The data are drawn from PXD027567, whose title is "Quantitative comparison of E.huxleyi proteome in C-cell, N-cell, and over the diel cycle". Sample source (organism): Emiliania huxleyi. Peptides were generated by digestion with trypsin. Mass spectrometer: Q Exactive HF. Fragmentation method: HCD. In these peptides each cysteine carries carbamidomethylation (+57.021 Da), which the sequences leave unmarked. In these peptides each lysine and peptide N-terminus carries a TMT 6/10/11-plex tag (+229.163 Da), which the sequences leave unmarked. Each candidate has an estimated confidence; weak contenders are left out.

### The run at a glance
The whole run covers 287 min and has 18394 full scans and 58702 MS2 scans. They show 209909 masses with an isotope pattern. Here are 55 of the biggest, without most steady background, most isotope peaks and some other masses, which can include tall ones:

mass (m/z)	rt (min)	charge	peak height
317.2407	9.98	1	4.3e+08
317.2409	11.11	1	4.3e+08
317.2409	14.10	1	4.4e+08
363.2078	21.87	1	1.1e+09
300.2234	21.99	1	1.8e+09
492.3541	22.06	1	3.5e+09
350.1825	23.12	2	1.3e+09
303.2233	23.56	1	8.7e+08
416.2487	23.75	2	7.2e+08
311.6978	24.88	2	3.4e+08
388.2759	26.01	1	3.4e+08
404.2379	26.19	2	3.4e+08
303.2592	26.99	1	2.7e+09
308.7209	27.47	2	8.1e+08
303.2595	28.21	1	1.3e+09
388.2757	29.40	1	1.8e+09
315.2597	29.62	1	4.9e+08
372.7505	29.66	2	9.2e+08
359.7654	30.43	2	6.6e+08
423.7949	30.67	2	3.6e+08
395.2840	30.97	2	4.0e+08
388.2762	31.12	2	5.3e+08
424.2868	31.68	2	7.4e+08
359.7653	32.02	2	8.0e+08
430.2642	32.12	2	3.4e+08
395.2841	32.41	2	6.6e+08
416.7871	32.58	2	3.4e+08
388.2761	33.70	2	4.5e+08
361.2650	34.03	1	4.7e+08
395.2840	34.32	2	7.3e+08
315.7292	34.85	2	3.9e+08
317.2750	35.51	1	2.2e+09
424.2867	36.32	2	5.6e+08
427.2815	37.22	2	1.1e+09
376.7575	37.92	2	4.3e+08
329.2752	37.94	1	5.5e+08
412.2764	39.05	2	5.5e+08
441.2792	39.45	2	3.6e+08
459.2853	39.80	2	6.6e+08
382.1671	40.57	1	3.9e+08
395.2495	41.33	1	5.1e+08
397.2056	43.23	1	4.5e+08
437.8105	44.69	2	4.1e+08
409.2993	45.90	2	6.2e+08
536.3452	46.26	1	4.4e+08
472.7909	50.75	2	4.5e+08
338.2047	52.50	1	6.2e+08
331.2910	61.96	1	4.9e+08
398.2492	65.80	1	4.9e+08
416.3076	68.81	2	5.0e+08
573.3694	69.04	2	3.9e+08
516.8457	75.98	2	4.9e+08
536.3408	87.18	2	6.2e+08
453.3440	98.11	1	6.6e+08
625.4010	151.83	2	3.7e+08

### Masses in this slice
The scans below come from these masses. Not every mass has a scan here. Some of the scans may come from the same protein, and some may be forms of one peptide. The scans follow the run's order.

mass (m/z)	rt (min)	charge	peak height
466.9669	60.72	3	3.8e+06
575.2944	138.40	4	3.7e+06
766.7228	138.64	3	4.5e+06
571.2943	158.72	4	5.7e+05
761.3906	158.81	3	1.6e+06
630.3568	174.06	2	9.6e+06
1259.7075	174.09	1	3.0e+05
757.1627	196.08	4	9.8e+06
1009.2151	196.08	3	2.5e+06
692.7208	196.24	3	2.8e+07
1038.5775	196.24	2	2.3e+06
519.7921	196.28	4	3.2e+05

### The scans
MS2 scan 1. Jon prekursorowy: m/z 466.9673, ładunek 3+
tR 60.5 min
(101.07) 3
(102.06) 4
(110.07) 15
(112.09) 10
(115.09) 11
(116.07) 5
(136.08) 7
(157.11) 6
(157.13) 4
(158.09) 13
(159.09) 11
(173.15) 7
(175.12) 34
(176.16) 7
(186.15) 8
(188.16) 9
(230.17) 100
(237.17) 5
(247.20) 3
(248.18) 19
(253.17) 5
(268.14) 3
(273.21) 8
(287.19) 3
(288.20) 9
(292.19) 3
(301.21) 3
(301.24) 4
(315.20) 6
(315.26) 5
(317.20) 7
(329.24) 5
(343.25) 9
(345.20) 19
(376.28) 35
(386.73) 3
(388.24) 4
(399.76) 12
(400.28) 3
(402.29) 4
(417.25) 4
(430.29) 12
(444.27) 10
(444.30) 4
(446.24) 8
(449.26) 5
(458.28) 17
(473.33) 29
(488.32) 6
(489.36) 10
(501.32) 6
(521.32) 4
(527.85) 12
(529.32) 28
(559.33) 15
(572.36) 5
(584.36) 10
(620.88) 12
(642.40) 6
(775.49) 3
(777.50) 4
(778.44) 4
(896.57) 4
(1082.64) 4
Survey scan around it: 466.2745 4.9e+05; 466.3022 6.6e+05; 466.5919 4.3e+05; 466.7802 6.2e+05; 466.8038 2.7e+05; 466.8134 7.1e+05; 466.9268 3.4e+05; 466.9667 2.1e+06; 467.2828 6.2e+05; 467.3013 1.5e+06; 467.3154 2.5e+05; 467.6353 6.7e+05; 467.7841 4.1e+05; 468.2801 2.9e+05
Best hit: DLALRQPK
ID confidence: 0.95
Protein: a variant or close relative of methionine adenosyltransferase (EHUX00137_LOCUS9428, A0A7S3RWI7)
Fragment assignments: {"immonium Q": 101.07, "immonium R-17": 112.09, "whole tag": 230.17, "y2^2": 237.17, "a1": 317.20, "b1": 345.20, "y1": 376.28, "b5^2": 399.76, "a2": 430.29, "b2": 458.28, "y2": 473.33, "a3": 501.32, "y7^2": 527.85, "b3": 529.32, "y3-17": 584.36, "b4": 642.40}

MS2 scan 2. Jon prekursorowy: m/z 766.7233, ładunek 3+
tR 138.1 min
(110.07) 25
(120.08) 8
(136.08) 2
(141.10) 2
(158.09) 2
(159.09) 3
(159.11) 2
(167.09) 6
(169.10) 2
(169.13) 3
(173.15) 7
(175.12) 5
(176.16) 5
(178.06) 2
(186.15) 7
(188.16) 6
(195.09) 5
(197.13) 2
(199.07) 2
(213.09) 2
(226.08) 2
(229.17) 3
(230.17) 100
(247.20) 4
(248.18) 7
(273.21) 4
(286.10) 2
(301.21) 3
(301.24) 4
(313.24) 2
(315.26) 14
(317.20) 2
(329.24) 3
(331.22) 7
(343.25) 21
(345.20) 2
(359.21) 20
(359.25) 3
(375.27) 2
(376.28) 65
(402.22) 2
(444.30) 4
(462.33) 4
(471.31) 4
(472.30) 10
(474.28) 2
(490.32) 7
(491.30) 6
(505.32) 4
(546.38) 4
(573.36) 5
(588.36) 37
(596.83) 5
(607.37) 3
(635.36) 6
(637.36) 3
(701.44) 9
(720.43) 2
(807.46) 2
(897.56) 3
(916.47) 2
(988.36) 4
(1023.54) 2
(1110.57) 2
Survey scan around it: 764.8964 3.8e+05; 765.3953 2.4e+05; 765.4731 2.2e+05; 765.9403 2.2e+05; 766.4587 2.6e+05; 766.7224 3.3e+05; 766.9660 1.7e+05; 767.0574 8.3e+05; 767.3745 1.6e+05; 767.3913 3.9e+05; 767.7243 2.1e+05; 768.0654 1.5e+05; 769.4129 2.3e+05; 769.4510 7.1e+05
Best hit: IFM(ox)FSSESVNEGHPDK
ID confidence: 0.90
Protein: methionine adenosyltransferase (EHUX00137_LOCUS9428, A0A7S3RWI7)
Fragment assignments: {"immonium H": 110.07, "immonium F": 120.08, "whole tag": 230.17, "a1": 315.26, "b1": 343.25, "y1-17": 359.25, "y1": 376.28, "a2": 462.33, "y2-17": 474.28, "b2": 490.32, "y2": 491.30, "b3-64": 573.36, "y3": 588.36, "b3": 637.36, "b4-64": 720.43, "b5-64": 807.46, "b7-64": 1023.54, "b8-64": 1110.57}

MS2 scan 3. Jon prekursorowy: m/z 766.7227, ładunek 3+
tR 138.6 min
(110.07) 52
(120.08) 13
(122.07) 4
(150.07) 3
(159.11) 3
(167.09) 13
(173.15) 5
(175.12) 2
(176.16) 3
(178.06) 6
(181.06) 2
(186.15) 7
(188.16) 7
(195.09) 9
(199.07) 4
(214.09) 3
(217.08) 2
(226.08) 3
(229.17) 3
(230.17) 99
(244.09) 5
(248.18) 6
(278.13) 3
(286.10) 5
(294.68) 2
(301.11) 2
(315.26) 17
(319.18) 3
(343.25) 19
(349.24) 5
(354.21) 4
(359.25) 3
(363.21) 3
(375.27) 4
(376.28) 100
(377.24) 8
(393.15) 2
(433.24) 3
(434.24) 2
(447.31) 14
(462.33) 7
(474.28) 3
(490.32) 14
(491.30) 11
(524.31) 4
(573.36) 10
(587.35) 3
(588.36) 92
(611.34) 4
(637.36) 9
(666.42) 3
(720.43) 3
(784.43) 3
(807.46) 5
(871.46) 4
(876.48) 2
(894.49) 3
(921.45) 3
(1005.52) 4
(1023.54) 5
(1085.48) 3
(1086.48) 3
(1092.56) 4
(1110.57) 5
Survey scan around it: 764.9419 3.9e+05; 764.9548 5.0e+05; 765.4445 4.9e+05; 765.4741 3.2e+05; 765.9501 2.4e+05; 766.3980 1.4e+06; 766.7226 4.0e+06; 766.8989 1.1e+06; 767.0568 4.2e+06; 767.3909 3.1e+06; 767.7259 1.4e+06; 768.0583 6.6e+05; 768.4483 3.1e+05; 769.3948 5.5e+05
Same precursor as scan 2. Recurring here: that scan's b1, b2, b3, y1, y2 and y3.
Best hit: IFM(ox)FSSESVNEGHPDK
ID confidence: 0.99
Protein: methionine adenosyltransferase (EHUX00137_LOCUS9428, A0A7S3RWI7)
Fragment assignments: {"immonium H": 110.07, "immonium F": 120.08, "GH-28 internal": 167.09, "GH internal": 195.09, "SE-18 internal": 199.07, "SE internal": 217.08, "NE-18 internal": 226.08, "whole tag": 230.17, "NE internal": 244.09, "y3^2": 294.68, "NEG internal": 301.11, "a1": 315.26, "b1": 343.25, "y4-18^2": 354.21, "y1-17": 359.25, "y4^2": 363.21, "y1": 376.28, "a2": 462.33, "y2-17": 474.28, "b2": 490.32, "y2": 491.30, "b3-64": 573.36, "y3": 588.36, "b3": 637.36, "b4-64": 720.43, "b4": 784.43, "b5-64": 807.46, "b5": 871.46, "b6-64": 894.49, "b7-64": 1023.54, "b8-64": 1110.57}

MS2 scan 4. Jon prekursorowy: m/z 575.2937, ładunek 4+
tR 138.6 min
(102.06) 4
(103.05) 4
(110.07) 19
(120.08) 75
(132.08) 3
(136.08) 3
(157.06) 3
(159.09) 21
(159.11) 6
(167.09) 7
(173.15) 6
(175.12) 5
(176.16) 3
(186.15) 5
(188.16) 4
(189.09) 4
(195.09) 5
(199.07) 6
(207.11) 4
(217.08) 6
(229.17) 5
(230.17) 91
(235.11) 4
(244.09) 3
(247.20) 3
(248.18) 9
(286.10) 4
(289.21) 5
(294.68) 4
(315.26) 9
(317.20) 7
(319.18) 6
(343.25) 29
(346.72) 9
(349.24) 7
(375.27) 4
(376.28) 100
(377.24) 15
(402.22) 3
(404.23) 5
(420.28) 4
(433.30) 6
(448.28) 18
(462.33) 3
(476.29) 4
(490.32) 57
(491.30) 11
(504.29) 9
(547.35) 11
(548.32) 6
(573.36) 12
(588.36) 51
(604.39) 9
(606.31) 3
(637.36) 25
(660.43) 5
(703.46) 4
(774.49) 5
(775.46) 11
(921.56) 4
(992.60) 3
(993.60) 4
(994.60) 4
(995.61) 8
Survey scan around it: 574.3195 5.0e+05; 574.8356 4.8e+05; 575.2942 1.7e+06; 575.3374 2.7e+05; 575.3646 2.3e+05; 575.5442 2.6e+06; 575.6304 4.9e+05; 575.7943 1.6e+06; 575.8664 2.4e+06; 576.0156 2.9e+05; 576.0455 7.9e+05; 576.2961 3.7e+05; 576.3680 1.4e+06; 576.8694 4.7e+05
The same neutral mass as scan 3, in a different charge state and at about the same time. Shared peaks include scan 3's b1, b2, b3, y1, y2, y3 and y3^2.
Best hit: IFM(ox)FSSESVNEGHPDK
ID confidence: 0.90
Protein: methionine adenosyltransferase (EHUX00137_LOCUS9428, A0A7S3RWI7)
Fragment assignments: {"immonium E": 102.06, "immonium H": 110.07, "immonium F": 120.08, "GH-28 internal": 167.09, "SE-28 internal": 189.09, "GH internal": 195.09, "SE-18 internal": 199.07, "FS-28 internal": 207.11, "SE internal": 217.08, "whole tag": 230.17, "FS internal": 235.11, "NE internal": 244.09, "y3^2": 294.68, "a1": 315.26, "b1": 343.25, "y1": 376.28, "a2": 462.33, "b2": 490.32, "y2": 491.30, "b3-64": 573.36, "y3": 588.36, "y9^2": 606.31, "b3": 637.36}

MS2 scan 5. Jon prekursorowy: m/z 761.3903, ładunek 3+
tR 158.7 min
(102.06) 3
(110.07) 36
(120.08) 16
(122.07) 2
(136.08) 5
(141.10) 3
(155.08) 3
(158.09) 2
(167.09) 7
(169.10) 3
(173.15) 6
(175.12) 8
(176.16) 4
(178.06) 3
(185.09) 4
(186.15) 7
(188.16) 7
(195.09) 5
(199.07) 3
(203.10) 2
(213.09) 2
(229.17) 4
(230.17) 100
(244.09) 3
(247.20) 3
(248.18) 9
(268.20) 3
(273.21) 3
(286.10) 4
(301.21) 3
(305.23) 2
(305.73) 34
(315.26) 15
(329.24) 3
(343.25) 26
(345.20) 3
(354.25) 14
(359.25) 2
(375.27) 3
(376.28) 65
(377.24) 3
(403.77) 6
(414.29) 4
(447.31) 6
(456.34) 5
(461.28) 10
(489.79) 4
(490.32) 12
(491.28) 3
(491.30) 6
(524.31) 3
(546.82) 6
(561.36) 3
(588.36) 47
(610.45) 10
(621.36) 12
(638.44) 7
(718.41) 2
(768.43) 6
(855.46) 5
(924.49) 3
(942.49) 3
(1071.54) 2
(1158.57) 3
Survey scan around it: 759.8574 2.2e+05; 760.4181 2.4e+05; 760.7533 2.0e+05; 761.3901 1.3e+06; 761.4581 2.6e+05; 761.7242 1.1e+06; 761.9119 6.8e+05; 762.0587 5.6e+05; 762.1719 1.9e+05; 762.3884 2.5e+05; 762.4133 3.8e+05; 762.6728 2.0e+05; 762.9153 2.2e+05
Compared with scan 4, this peptide measures about 16.00 Da lighter. Shared peaks include scan 4's b1, b2, y1, y2 and y3. Moved by the same mass: scan 4's b3 to 621.36.
Best hit: IFMFSSESVNEGHPDK
ID confidence: 0.99
Protein: methionine adenosyltransferase (EHUX00137_LOCUS9428, A0A7S3RWI7)
Fragment assignments: {"immonium E": 102.06, "immonium H": 110.07, "immonium F": 120.08, "GH-28 internal": 167.09, "PD-28 internal": 185.09, "GH internal": 195.09, "PD internal": 213.09, "whole tag": 230.17, "NE internal": 244.09, "a1": 315.26, "b1": 343.25, "y1-17": 359.25, "y1": 376.28, "b2": 490.32, "y2": 491.30, "y3": 588.36, "b3": 621.36, "b4": 768.43, "b5": 855.46, "b6-18": 924.49, "b6": 942.49, "b7": 1071.54, "b8": 1158.57}

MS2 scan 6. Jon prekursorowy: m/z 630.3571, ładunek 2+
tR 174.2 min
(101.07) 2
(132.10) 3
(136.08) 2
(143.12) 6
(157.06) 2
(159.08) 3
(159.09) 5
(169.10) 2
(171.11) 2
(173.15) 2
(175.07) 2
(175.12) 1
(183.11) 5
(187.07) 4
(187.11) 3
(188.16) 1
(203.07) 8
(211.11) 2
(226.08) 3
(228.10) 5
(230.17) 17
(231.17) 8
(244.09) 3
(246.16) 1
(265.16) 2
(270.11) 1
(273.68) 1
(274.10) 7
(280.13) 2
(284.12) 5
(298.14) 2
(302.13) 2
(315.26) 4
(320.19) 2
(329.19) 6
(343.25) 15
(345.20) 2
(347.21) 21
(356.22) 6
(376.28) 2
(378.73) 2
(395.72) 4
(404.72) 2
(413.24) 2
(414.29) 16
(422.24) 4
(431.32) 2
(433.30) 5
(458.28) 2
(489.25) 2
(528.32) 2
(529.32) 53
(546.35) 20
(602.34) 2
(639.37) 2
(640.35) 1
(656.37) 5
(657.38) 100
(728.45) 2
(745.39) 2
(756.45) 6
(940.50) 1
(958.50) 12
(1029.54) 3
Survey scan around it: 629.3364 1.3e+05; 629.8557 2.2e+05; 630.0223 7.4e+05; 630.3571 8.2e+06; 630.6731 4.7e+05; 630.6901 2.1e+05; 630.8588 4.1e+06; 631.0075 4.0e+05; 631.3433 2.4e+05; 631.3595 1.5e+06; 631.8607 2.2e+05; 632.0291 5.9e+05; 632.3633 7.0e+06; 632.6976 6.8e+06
Best hit: LADQVSDAVL
ID confidence: 0.99
Protein: methionine adenosyltransferase (EHUX00137_LOCUS9428, A0A7S3RWI7)
Fragment assignments: {"immonium Q": 101.07, "y1": 132.10, "AV-28 internal": 143.12, "AD-28 internal": 159.08, "VS-18 internal": 169.10, "AV internal": 171.11, "SD-28 internal": 175.07, "AD internal": 187.07, "VS internal": 187.11, "SD internal": 203.07, "whole tag": 230.17, "y2": 231.17, "DQ internal": 244.09, "SDA internal": 274.10, "VSD-18 internal": 284.12, "VSD internal": 302.13, "a1": 315.26, "b1": 343.25, "b2": 414.29, "b3": 529.32, "b4-18": 639.37, "b4-17": 640.35, "b4": 657.38, "a5": 728.45, "b5": 756.45, "b7-18": 940.50, "b7": 958.50, "b8": 1029.54}

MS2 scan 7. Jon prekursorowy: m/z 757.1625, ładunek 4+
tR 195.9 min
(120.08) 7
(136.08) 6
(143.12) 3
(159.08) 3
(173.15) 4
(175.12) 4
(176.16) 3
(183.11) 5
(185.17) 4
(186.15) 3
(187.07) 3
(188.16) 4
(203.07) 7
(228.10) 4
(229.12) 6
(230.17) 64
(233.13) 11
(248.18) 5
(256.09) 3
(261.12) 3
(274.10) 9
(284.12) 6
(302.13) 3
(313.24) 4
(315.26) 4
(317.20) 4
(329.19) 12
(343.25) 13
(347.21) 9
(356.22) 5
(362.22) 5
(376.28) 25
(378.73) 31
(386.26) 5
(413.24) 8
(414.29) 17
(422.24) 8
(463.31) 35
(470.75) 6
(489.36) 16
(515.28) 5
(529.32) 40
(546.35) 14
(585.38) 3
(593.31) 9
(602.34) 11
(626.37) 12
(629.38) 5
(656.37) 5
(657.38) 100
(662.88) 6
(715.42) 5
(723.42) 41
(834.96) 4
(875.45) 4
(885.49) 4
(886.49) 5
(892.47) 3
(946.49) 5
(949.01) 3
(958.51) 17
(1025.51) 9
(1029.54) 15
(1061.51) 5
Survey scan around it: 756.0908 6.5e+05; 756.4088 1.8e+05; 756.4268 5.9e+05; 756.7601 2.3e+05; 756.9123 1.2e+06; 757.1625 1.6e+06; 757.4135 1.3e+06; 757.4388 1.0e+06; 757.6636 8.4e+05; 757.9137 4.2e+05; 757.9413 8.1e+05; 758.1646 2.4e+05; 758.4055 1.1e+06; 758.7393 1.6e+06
Best hit: LADQVSDAVLDACLKEDPYSK selected as M+1
ID confidence: 0.99
Protein: methionine adenosyltransferase (EHUX00137_LOCUS9428, A0A7S3RWI7)
Fragment assignments: {"immonium Y": 136.08, "AD-28 internal": 159.08, "AD internal": 187.07, "SD internal": 203.07, "LD internal": 229.12, "whole tag": 230.17, "PY-28 internal": 233.13, "SDA-18 internal": 256.09, "PY internal": 261.12, "SDA internal": 274.10, "VSD-18 internal": 284.12, "VSD internal": 302.13, "a1": 315.26, "b1": 343.25, "y4^2": 362.22, "y1": 376.28, "b2": 414.29, "y2": 463.31, "b3": 529.32, "KED internal": 602.34, "y3": 626.37, "a4": 629.38, "b4": 657.38, "y7^2": 662.88, "LKED internal": 715.42, "y4": 723.42, "y10^2": 834.96, "y11^2": 892.47, "y12^2": 949.01, "b7": 958.51, "b8": 1029.54}

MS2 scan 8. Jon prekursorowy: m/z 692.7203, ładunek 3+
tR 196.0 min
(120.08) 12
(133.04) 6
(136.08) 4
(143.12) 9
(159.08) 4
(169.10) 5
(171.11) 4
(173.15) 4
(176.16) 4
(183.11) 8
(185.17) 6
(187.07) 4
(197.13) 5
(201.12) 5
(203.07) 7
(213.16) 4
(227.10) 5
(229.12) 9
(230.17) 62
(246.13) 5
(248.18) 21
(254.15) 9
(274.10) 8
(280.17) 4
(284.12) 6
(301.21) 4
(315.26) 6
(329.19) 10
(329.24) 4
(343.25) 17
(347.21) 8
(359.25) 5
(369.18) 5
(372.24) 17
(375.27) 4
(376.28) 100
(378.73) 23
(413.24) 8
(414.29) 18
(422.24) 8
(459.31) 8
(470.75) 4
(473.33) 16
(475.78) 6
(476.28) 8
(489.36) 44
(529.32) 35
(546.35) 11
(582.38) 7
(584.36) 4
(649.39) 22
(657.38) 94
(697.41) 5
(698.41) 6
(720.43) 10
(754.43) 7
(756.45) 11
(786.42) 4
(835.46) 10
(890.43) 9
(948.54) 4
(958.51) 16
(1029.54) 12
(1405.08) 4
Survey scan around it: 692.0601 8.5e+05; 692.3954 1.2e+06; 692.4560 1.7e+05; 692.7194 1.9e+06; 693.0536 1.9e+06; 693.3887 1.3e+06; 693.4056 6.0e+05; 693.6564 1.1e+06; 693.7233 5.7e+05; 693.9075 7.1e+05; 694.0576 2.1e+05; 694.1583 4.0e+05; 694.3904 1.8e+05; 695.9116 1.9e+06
Compared with scan 6, this peptide measures about 816.44 Da heavier. The peaks in common include that scan's b1, b2, b3, b4, b5, b7 and b8. Shifted by that mass: scan 6's y1 to 948.54 (y6 here).
Best hit: LADQVSDAVLDACLK
ID confidence: 0.99
Protein: methionine adenosyltransferase (EHUX00137_LOCUS9428, A0A7S3RWI7)
Fragment assignments: {"immonium C(cam)": 133.04, "AV-28 internal": 143.12, "AD-28 internal": 159.08, "AV internal": 171.11, "VL-28 internal": 185.17, "AD internal": 187.07, "LD-28 internal": 201.12, "SD internal": 203.07, "VL internal": 213.16, "LD internal": 229.12, "whole tag": 230.17, "SDA internal": 274.10, "a1": 315.26, "b1": 343.25, "y1-17": 359.25, "y1": 376.28, "b2": 414.29, "y2": 489.36, "b3": 529.32, "y3": 649.39, "b4": 657.38, "y4": 720.43, "b5": 756.45, "y5": 835.46, "y6": 948.54, "b7": 958.51, "b8": 1029.54}

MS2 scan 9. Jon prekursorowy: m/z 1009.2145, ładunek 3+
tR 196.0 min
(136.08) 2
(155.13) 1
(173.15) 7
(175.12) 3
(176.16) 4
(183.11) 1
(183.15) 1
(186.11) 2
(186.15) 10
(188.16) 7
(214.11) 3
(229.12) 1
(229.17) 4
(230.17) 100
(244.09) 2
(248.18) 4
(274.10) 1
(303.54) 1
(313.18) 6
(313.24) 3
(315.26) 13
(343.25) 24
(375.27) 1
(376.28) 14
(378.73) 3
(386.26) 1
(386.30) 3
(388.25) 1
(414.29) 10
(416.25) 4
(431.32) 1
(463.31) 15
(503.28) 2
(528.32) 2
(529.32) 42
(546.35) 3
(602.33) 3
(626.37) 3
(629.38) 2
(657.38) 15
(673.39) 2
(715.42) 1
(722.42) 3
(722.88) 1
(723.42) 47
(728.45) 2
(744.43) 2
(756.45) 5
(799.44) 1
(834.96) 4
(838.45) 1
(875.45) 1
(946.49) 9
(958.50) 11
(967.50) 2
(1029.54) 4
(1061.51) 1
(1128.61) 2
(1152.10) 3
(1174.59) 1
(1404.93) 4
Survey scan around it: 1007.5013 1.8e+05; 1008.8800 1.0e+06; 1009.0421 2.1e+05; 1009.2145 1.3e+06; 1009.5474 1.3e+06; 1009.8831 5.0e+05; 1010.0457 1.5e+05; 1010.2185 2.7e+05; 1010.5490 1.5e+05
Best hit: LADQVSDAVLDACLKEDPYSK selected as M+1
ID confidence: 0.99
Protein: methionine adenosyltransferase (EHUX00137_LOCUS9428, A0A7S3RWI7)
Fragment assignments: {"immonium Y": 136.08, "LD internal": 229.12, "whole tag": 230.17, "DQ internal": 244.09, "SDA internal": 274.10, "a1": 315.26, "b1": 343.25, "y1": 376.28, "a2": 386.30, "b2": 414.29, "y2": 463.31, "b3": 529.32, "KED internal": 602.33, "y3": 626.37, "a4": 629.38, "b4": 657.38, "LKED internal": 715.42, "y4": 723.42, "a5": 728.45, "b5": 756.45, "y9^2": 799.44, "y10^2": 834.96, "y5": 838.45, "b7": 958.50, "y6": 967.50, "b8": 1029.54, "b9": 1128.61}

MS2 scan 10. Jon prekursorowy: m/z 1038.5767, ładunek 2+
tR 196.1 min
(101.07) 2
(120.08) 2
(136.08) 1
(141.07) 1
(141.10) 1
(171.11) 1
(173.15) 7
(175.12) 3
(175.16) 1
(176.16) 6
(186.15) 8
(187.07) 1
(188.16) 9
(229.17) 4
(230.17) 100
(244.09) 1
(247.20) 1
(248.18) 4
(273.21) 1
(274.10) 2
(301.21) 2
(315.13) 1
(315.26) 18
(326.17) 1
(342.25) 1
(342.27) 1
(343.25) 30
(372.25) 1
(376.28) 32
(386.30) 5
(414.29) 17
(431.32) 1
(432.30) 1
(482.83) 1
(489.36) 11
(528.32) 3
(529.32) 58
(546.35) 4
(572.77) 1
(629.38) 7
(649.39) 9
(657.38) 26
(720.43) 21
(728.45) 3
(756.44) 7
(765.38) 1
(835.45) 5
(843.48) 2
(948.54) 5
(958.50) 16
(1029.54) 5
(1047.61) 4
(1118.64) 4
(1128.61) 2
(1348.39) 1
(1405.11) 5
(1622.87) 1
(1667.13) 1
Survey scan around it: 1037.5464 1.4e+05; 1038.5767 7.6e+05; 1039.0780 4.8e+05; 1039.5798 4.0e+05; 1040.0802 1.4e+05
The same neutral mass as scan 8, in a different charge state and at about the same time. The peaks in common include that scan's b7, b8, y1, y2, y3, y4, y5 and y6.
Best hit: LADQVSDAVLDACLK
ID confidence: 0.99
Protein: methionine adenosyltransferase (EHUX00137_LOCUS9428, A0A7S3RWI7)
Fragment assignments: {"immonium Q": 101.07, "AV internal": 171.11, "AD internal": 187.07, "whole tag": 230.17, "DQ internal": 244.09, "SDA internal": 274.10, "ADQ internal": 315.13, "a1": 315.26, "b1": 343.25, "y1": 376.28, "a2": 386.30, "b2": 414.29, "y2": 489.36, "b3": 529.32, "a4": 629.38, "y3": 649.39, "b4": 657.38, "y4": 720.43, "a5": 728.45, "b5": 756.44, "y5": 835.45, "b6": 843.48, "y6": 948.54, "b7": 958.50, "b8": 1029.54, "y7": 1047.61, "y8": 1118.64, "b9": 1128.61}

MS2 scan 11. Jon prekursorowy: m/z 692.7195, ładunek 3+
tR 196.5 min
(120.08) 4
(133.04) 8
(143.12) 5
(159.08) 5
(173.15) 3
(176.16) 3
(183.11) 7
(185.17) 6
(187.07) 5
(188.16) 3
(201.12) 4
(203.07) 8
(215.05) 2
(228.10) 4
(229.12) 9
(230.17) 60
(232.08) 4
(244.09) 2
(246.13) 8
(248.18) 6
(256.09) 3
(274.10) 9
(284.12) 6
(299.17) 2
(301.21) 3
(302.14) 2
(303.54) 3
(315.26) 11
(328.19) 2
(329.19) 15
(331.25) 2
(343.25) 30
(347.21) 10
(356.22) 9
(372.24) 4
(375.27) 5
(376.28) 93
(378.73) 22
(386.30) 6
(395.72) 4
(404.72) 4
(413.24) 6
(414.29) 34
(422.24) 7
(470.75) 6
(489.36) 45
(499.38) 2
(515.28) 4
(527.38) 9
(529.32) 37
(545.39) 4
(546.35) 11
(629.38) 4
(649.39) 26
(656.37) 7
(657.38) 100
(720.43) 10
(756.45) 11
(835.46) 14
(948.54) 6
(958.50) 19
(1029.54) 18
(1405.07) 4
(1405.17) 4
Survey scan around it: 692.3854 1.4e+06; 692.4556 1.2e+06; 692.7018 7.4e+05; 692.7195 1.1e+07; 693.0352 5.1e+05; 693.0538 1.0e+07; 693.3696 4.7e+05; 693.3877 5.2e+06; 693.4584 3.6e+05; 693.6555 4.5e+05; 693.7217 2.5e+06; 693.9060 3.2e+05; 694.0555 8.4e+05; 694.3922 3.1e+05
The same neutral mass as scan 10, at another charge and at about the same time. Shared peaks include that scan's b7, b8, y1, y2, y3, y4, y5 and y6.
Best hit: LADQVSDAVLDACLK
ID confidence: 0.99
Protein: methionine adenosyltransferase (EHUX00137_LOCUS9428, A0A7S3RWI7)
Fragment assignments: {"immonium C(cam)": 133.04, "AD-28 internal": 159.08, "AD internal": 187.07, "LD-28 internal": 201.12, "SD internal": 203.07, "LD internal": 229.12, "whole tag": 230.17, "AC internal": 232.08, "DQ internal": 244.09, "SDA-18 internal": 256.09, "SDA internal": 274.10, "VSD-18 internal": 284.12, "VSD internal": 302.14, "a1": 315.26, "VLD internal": 328.19, "b1": 343.25, "y1": 376.28, "a2": 386.30, "b2": 414.29, "y2": 489.36, "b3": 529.32, "a4": 629.38, "y3": 649.39, "b4": 657.38, "y4": 720.43, "b5": 756.45, "y5": 835.46, "y6": 948.54, "b7": 958.50, "b8": 1029.54}

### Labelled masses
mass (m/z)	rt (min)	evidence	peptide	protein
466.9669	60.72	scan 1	DLALRQPK	a variant or close relative of methionine adenosyltransferase (A0A7S3RWI7)
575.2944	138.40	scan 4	IFM(ox)FSSESVNEGHPDK	methionine adenosyltransferase (A0A7S3RWI7)
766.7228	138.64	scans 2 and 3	IFM(ox)FSSESVNEGHPDK	methionine adenosyltransferase (A0A7S3RWI7)
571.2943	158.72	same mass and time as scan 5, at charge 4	IFMFSSESVNEGHPDK	methionine adenosyltransferase (A0A7S3RWI7)
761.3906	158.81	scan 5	IFMFSSESVNEGHPDK	methionine adenosyltransferase (A0A7S3RWI7)
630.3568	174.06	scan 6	LADQVSDAVL	methionine adenosyltransferase (A0A7S3RWI7)
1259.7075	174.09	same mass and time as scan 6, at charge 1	LADQVSDAVL	methionine adenosyltransferase (A0A7S3RWI7)
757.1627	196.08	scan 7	LADQVSDAVLDACLKEDPYSK selected as M+1	methionine adenosyltransferase (A0A7S3RWI7)
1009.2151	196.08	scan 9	LADQVSDAVLDACLKEDPYSK selected as M+1	methionine adenosyltransferase (A0A7S3RWI7)
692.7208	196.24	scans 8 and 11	LADQVSDAVLDACLK	methionine adenosyltransferase (A0A7S3RWI7)
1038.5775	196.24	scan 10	LADQVSDAVLDACLK	methionine adenosyltransferase (A0A7S3RWI7)
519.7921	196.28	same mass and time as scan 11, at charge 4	LADQVSDAVLDACLK	methionine adenosyltransferase (A0A7S3RWI7)

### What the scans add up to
- Scans 1, 2, 3, 4, 5, 6, 7, 8, 9, 10 and 11: 5 peptides of methionine adenosyltransferase (EHUX00137_LOCUS9428, A0A7S3RWI7) or of its close relatives.